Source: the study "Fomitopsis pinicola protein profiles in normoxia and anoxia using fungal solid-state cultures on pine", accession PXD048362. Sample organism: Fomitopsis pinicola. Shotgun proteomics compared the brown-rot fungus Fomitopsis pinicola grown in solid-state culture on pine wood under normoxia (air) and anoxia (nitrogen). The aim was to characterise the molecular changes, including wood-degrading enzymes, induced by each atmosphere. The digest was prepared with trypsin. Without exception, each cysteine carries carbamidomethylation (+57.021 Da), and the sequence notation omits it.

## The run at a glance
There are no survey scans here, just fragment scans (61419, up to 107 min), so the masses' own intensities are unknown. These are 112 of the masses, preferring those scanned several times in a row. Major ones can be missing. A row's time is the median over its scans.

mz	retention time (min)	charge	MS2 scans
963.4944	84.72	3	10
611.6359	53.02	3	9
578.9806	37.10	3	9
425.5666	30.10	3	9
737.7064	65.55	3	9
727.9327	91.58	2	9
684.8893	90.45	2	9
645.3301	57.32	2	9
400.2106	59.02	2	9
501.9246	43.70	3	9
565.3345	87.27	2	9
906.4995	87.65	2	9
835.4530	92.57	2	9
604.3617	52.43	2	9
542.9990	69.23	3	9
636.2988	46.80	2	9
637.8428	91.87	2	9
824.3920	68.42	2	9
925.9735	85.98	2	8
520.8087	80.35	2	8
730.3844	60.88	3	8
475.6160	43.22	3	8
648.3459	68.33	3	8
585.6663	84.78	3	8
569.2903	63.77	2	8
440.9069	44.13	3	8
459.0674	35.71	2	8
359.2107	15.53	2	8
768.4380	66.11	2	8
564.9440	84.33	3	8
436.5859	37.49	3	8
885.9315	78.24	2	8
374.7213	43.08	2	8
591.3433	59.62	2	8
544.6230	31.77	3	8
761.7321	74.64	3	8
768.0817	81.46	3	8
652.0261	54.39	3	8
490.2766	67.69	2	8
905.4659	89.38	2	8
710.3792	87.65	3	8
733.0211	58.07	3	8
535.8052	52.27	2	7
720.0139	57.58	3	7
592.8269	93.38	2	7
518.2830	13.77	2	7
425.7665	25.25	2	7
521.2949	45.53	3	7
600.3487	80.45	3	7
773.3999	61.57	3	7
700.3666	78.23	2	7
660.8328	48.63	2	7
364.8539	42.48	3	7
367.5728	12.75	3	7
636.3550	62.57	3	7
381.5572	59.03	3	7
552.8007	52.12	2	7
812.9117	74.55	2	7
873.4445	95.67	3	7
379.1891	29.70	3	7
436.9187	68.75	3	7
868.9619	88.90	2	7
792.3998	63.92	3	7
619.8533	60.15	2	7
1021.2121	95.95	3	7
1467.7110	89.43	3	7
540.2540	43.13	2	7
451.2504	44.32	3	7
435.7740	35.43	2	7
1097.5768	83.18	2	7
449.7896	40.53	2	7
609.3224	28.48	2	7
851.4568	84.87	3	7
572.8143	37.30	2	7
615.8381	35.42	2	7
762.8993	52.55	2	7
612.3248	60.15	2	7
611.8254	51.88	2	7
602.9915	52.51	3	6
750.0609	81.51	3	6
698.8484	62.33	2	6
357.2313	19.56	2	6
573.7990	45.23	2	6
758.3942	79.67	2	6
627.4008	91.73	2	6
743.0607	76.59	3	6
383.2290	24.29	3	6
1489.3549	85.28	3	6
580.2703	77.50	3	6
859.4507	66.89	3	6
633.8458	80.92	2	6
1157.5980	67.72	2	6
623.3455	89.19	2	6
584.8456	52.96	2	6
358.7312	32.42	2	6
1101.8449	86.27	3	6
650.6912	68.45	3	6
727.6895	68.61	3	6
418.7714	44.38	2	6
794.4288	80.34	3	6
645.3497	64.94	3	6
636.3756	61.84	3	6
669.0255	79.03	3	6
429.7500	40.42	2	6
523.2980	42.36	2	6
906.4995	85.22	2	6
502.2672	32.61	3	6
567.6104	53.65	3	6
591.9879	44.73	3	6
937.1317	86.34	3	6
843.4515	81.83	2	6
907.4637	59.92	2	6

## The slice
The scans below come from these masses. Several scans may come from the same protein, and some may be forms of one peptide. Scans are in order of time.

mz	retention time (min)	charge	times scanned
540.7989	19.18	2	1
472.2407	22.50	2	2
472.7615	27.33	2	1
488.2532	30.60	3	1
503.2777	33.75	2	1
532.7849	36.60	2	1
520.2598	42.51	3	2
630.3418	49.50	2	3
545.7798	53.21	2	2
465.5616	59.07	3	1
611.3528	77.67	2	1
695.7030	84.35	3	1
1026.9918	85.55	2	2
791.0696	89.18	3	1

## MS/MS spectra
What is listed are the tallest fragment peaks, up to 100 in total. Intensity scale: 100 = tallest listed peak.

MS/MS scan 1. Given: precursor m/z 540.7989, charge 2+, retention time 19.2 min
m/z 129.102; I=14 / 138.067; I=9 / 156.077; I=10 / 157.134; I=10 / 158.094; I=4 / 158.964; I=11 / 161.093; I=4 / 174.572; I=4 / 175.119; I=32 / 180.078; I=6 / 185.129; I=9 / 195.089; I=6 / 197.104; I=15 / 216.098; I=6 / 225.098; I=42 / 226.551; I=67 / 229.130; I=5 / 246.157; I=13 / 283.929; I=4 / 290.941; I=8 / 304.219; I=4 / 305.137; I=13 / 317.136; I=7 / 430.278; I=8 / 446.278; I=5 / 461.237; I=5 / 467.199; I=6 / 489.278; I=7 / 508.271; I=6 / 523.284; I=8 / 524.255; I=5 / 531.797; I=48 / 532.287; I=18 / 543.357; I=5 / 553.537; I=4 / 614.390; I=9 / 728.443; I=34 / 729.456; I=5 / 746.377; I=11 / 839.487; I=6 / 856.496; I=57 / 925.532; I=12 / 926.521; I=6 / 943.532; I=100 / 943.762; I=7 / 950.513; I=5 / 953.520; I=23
Top hit: HSQNALALAR (confidence 0.99)
Protein: O-acetylhomoserine ami (FOMPIDRAFT_1053367, S8DSV5, Fomitopsis schrenkii)
Peaks accounted for: 157.134 is AL-CO internal; 158.094 is y1-NH3; 175.119 is y1; 185.129 is AL internal; 197.104 is a2; 216.098 is SQ internal; 225.098 is b2; 229.130 is y2-NH3; 246.157 is y2; 430.278 is y4; 467.199 is b4; 531.797 is prec-H2O++; 532.287 is prec-NH3++; 543.357 is y5; 614.390 is y6; 728.443 is y7; 856.496 is y8; 925.532 is y9-H2O; 943.532 is y9

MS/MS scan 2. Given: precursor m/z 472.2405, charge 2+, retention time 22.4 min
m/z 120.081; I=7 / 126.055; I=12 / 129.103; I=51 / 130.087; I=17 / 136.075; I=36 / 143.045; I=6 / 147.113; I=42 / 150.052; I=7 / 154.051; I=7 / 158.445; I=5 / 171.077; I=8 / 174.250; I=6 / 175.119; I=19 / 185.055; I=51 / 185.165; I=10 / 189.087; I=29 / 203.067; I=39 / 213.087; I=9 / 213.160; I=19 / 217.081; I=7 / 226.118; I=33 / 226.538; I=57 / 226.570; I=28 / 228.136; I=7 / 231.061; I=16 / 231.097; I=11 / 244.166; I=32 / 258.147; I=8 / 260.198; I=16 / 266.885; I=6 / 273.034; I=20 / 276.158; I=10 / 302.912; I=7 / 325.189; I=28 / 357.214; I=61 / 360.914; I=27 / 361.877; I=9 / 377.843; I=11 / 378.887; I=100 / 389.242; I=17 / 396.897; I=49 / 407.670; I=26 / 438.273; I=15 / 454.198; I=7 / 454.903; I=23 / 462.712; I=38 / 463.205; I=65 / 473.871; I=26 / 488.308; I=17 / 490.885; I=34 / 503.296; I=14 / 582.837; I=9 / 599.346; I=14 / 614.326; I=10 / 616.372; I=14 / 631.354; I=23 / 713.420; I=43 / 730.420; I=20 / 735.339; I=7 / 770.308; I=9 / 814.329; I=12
Top hit: DDPQVLEK (confidence 0.99)
Protein: Uncharacterized protein (DAEQUDRAFT_742792, A0A165TYT5, Daedalea quercina)
Peaks accounted for: 129.103 is y1-H2O; 130.087 is y1-NH3; 147.113 is y1; 203.067 is a2; 231.061 is b2; 258.147 is y2-H2O; 276.158 is y2; 325.189 is PQV internal; 357.214 is y6++; 389.242 is y3; 438.273 is PQVL internal; 488.308 is y4; 599.346 is y5-NH3; 616.372 is y5; 713.420 is y6

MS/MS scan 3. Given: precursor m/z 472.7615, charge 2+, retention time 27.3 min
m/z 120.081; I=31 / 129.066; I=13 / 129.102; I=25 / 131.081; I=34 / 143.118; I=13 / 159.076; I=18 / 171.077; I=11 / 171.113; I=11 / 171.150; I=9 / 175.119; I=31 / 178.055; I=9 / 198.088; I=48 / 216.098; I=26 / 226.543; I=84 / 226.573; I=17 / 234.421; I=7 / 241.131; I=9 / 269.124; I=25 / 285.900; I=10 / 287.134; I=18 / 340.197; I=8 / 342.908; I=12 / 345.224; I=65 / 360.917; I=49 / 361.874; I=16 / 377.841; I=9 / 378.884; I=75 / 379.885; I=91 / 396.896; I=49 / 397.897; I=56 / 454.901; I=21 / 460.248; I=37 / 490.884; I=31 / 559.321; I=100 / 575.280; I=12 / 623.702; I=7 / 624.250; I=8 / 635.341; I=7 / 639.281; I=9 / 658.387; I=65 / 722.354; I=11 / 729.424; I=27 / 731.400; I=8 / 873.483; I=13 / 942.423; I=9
Top hit: AGSAVVDGLR (confidence 0.99)
Protein: O-acetylhomoserine ami (FOMPIDRAFT_1053367, S8DSV5, Fomitopsis schrenkii)
Peaks accounted for: 129.066 is b2; 175.119 is y1; 198.088 is b3-H2O; 216.098 is b3; 269.124 is b4-H2O; 287.134 is b4; 345.224 is y3; 460.248 is y4; 559.321 is y5; 658.387 is y6; 729.424 is y7; 873.483 is y9

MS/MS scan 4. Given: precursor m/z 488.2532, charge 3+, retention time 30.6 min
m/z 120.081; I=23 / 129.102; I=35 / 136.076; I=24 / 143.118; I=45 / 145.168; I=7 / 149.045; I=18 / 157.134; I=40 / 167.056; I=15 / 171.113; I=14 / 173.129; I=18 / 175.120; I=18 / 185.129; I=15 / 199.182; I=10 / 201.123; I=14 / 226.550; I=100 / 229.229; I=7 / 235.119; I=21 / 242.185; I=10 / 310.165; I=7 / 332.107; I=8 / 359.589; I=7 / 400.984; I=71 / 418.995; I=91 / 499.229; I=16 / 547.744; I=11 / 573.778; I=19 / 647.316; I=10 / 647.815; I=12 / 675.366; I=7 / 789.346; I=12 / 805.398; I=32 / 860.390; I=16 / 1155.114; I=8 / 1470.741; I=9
Top hit: AIIAPHAGYSYSGR (confidence 0.90)
Protein: Uncharacterized protein (FOMPIDRAFT_1157356, S8G1V2, Fomitopsis schrenkii)
Peaks accounted for: 136.076 is immonium Y; 157.134 is a2; 175.120 is y1; 185.129 is b2; 499.229 is y9++; 547.744 is y10++; 789.346 is y7; 860.390 is y8

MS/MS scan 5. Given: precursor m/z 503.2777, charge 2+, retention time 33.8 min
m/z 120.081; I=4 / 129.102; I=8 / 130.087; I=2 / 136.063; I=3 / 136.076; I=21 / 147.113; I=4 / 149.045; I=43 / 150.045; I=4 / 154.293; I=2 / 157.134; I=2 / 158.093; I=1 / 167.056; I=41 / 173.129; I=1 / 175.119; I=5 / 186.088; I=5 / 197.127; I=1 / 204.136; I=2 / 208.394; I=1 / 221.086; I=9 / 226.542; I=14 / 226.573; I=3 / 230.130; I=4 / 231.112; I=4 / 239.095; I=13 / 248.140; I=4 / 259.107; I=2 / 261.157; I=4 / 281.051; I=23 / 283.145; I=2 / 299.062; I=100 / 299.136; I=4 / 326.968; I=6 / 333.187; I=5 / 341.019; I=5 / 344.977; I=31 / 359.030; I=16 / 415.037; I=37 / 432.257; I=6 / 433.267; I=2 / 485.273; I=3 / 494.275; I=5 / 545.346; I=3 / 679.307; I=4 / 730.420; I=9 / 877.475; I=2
Top hit: QFGQIVSAR (confidence 0.90)
Protein: RRM domain-containing protein (FOMPIDRAFT_1146333, S8EB96, Fomitopsis schrenkii)
Peaks accounted for: 120.081 is immonium F; 158.093 is y1-NH3; 175.119 is y1; 248.140 is a2; 259.107 is b2-NH3; 333.187 is y3; 432.257 is y4; 494.275 is prec-H2O++; 545.346 is y5; 730.420 is y7; 877.475 is y8

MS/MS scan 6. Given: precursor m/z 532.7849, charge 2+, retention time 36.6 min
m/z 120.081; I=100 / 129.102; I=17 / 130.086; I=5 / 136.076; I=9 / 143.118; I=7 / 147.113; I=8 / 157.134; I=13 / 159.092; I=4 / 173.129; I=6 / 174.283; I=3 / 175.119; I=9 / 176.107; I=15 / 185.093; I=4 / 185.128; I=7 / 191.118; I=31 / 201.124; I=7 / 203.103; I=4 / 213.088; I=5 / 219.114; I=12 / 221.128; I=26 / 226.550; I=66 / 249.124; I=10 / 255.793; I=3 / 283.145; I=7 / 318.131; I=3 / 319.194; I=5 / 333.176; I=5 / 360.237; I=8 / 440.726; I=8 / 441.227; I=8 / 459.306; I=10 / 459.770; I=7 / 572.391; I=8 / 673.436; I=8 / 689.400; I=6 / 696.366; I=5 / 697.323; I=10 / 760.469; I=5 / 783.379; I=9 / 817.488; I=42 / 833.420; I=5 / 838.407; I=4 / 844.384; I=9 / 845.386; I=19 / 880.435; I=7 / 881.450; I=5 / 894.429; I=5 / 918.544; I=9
Top hit: ALPSTEFTAK (confidence 0.99)
Protein: NAD(+) diphosphatase (FOMPIDRAFT_1034793, S8ENW1, Fomitopsis schrenkii)
Peaks accounted for: 120.081 is immonium F; 129.102 is y1-H2O; 130.086 is y1-NH3; 147.113 is y1; 157.134 is a2; 185.128 is b2; 201.124 is y2-NH3; 318.131 is STE internal; 319.194 is y3; 440.726 is y8++; 441.227 is y8++ isotope; 696.366 is y6; 783.379 is y7; 880.435 is y8

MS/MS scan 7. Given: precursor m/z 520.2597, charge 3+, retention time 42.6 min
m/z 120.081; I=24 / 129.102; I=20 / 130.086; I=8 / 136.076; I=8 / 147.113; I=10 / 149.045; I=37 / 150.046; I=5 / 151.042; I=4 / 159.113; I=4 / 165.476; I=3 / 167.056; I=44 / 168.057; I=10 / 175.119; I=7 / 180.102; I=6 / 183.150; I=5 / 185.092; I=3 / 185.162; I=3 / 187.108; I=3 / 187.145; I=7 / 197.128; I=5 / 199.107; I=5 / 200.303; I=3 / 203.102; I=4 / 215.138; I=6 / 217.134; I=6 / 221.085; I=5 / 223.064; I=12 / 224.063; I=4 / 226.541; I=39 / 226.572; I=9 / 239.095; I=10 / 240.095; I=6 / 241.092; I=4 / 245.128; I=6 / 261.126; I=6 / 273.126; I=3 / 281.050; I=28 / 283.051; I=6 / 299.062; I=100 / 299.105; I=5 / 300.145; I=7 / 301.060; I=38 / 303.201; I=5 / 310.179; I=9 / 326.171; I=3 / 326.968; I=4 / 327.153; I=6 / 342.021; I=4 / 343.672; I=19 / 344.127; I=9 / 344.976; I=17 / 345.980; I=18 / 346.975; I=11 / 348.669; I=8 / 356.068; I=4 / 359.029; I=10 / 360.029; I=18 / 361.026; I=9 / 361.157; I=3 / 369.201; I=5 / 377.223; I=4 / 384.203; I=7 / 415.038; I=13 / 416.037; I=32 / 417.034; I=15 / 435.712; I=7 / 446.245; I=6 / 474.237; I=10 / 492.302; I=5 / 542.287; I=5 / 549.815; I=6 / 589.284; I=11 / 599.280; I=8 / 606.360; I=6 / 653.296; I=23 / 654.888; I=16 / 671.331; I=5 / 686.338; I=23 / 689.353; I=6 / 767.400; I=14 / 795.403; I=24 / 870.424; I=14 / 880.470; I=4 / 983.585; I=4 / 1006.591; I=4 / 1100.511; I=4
Top hit: FPTLTEPSPGYHGR (confidence 0.99)
Protein: O-acetylhomoserine ami (FOMPIDRAFT_1053367, S8DSV5, Fomitopsis schrenkii)
Peaks accounted for: 120.081 is immonium F; 136.076 is immonium Y; 175.119 is y1; 217.134 is a2; 245.128 is b2; 343.672 is y6++; 369.201 is y3; 435.712 is y8++; 589.284 is y5; 686.338 is y6; 689.353 is b6; 870.424 is y8; 1100.511 is y10

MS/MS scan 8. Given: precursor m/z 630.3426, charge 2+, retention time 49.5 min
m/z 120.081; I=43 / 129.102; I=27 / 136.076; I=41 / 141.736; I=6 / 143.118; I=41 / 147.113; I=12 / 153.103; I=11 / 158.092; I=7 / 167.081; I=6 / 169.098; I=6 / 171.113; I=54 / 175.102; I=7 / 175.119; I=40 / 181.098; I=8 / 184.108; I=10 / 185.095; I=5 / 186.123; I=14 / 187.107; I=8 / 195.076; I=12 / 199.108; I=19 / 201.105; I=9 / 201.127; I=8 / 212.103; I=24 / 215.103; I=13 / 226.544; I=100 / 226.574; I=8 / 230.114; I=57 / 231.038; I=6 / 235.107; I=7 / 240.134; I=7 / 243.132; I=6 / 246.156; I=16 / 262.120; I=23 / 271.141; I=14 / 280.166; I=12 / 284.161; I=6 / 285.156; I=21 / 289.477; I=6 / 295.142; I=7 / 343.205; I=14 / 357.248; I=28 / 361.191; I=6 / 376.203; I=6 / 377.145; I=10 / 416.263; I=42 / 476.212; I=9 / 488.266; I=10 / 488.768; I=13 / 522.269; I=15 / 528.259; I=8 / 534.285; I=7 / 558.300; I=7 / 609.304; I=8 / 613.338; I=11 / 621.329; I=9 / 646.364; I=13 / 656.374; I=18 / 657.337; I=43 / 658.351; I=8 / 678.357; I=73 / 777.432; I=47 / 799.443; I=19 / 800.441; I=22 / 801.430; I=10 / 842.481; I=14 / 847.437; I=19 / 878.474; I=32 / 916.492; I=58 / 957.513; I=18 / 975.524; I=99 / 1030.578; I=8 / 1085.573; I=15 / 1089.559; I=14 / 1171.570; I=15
Top hit: VANPTVGVFEAR (confidence 0.99)
Protein: O-acetylhomoserine ami (FOMPIDRAFT_1053367, S8DSV5, Fomitopsis schrenkii)
Peaks accounted for: 120.081 is immonium F; 143.118 is a2; 153.103 is b2-H2O; 158.092 is y1-NH3; 171.113 is b2; 175.119 is y1; 246.156 is y2; 285.156 is b3; 488.266 is y9++; 522.269 is y4; 621.329 is y5; 678.357 is y6; 777.432 is y7; 878.474 is y8; 957.513 is y9-H2O; 975.524 is y9; 1085.573 is b11; 1089.559 is y10

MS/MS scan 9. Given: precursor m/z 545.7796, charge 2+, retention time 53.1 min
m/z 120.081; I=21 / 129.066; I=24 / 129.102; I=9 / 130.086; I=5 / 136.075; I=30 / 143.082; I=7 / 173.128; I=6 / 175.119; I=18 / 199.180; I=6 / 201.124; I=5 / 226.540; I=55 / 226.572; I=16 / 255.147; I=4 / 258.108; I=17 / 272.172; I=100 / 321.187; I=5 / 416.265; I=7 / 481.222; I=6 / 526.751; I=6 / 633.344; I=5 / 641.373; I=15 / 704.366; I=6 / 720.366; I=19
Top hit: GAELSFVDPR (confidence 0.99)
Protein: NAD(+) diphosphatase (FOMPIDRAFT_1034793, S8ENW1, Fomitopsis schrenkii)
Peaks accounted for: 120.081 is immonium F; 129.066 is b2; 173.128 is LS-CO internal; 175.119 is y1; 201.124 is LS internal; 255.147 is y2-NH3; 258.108 is b3; 272.172 is y2; 704.366 is b7; 720.366 is y6

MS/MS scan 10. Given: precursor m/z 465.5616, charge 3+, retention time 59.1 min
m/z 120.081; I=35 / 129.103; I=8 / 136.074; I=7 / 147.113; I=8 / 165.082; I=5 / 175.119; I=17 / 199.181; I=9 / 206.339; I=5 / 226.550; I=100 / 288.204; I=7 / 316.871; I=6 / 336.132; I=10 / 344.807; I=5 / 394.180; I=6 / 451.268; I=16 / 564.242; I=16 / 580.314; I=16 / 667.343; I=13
Top hit: QSHLDFSEYLR (confidence 0.99)
Protein: Uncharacterized protein (FOMPIDRAFT_1157356, S8G1V2, Fomitopsis schrenkii)
Peaks accounted for: 120.081 is immonium F; 136.074 is immonium Y; 175.119 is y1; 288.204 is y2; 336.132 is b3-NH3; 451.268 is y3; 564.242 is b5-NH3; 580.314 is y4; 667.343 is y5

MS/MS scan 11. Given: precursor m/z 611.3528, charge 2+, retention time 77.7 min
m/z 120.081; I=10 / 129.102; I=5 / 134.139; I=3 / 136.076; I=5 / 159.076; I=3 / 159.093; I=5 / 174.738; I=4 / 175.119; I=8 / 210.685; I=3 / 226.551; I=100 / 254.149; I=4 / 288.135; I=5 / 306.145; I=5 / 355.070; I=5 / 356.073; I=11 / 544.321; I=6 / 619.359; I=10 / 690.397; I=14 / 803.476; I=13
Top hit: FGTLLAPYLAR (confidence 0.99)
Protein: Uncharacterized protein (FOMPIDRAFT_1157356, S8G1V2, Fomitopsis schrenkii)
Peaks accounted for: 120.081 is immonium F; 136.076 is immonium Y; 175.119 is y1; 288.135 is b3-H2O; 306.145 is b3; 619.359 is y5; 690.397 is y6; 803.476 is y7

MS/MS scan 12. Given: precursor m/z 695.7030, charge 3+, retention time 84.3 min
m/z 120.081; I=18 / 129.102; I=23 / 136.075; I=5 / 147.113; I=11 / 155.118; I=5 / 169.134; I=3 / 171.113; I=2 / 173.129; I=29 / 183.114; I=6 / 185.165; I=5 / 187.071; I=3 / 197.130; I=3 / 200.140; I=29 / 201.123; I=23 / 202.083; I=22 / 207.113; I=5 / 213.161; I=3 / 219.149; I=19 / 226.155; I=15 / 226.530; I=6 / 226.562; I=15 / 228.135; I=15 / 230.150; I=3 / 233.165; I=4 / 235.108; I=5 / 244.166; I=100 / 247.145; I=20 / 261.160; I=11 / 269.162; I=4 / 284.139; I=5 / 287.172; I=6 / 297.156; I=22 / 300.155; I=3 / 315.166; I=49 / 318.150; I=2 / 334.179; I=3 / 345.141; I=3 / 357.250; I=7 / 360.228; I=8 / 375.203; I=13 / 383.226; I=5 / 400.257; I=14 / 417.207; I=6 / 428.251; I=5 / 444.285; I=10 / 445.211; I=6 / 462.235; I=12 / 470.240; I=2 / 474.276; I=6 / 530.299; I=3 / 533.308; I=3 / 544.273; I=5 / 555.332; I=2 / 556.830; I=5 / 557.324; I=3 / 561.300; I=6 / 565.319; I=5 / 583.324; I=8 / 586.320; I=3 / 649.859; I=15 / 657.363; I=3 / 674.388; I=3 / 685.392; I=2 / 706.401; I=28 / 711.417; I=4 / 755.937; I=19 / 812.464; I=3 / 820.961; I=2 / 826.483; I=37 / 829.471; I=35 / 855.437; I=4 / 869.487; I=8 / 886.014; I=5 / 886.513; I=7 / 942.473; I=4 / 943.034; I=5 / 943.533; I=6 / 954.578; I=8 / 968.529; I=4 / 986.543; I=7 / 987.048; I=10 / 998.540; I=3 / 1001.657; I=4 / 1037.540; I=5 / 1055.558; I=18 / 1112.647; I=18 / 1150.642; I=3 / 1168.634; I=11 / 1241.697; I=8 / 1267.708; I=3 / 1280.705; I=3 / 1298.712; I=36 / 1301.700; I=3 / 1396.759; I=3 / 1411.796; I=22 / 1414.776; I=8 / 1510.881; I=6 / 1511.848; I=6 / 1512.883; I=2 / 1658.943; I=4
Top hit: none found
A peptide near this m/z would explain some peaks: ISNIFVIGEGTKPWVSLPK (3+, m/z 695.73): 147.113 is y1; 201.123 is b2; 244.166 is y2; 315.166 is b3; 357.250 is y3; 428.251 is b4; 444.285 is y4; 674.388 is b6; 826.483 is y7; 954.578 is y8; 1112.647 is y10; 1241.697 is y11; 1298.712 is y12; 1411.796 is y13

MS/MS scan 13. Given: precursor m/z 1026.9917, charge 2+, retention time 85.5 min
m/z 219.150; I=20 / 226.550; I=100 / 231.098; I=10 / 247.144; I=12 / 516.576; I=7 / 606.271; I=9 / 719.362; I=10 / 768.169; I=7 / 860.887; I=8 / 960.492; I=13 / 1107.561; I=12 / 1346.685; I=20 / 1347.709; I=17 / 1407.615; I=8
Top hit: no peptide assigned

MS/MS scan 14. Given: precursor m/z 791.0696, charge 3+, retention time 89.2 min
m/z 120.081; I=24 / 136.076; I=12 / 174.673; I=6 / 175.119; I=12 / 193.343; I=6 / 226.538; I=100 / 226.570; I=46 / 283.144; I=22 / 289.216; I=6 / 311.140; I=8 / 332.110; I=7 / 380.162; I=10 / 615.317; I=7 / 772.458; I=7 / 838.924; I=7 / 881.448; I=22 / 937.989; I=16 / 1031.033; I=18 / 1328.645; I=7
Top hit: FYSVISGFIEPGESLEDAVRR (confidence 0.60)
Protein: NAD(+) diphosphatase (FOMPIDRAFT_1034793, S8ENW1, Fomitopsis schrenkii), if the peptide is right
Peaks accounted for: 120.081 is immonium F; 136.076 is immonium Y; 175.119 is y1; 283.144 is a2; 311.140 is b2; 380.162 is b3-H2O; 881.448 is y16++; 937.989 is y17++; 1031.033 is y19++

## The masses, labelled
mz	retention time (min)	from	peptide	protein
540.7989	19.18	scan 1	HSQNALALAR	O-acetylhomoserine ami (S8DSV5)
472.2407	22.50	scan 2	DDPQVLEK	Uncharacterized protein (A0A165TYT5)
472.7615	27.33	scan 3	AGSAVVDGLR	O-acetylhomoserine ami (S8DSV5)
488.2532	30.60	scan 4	AIIAPHAGYSYSGR	Uncharacterized protein (S8G1V2)
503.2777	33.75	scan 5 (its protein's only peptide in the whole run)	QFGQIVSAR	RRM domain-containing protein (S8EB96) (rests on one peptide)
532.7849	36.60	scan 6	ALPSTEFTAK	NAD(+) diphosphatase (S8ENW1)
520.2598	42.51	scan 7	FPTLTEPSPGYHGR	O-acetylhomoserine ami (S8DSV5)
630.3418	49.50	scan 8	VANPTVGVFEAR	O-acetylhomoserine ami (S8DSV5)
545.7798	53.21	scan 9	GAELSFVDPR	NAD(+) diphosphatase (S8ENW1)
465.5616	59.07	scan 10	QSHLDFSEYLR	Uncharacterized protein (S8G1V2)
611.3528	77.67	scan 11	FGTLLAPYLAR	Uncharacterized protein (S8G1V2)
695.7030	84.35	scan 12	unlabelled	-
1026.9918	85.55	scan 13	unlabelled	-
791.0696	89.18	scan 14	FYSVISGFIEPGESLEDAVRR (uncertain)	NAD(+) diphosphatase (S8ENW1), if the peptide is right

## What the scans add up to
- Scans 1, 3, 7 and 8: 4 peptides of O-acetylhomoserine ami (FOMPIDRAFT_1053367, S8DSV5, Fomitopsis schrenkii). These scans cover residues 64-75, 241-254, 303-312 and 360-369 of its 434 residues.
- Scans 4, 10 and 11: 3 peptides of Uncharacterized protein (FOMPIDRAFT_1157356, S8G1V2, Fomitopsis schrenkii). These scans cover residues 46-59, 169-179 and 255-265 of its 324 residues.
- Scans 6 and 9: 2 peptides of NAD(+) diphosphatase (FOMPIDRAFT_1034793, S8ENW1, Fomitopsis schrenkii). These scans cover residues 146-155 and 198-207 of its 443 residues. Scan 14 may belong here too.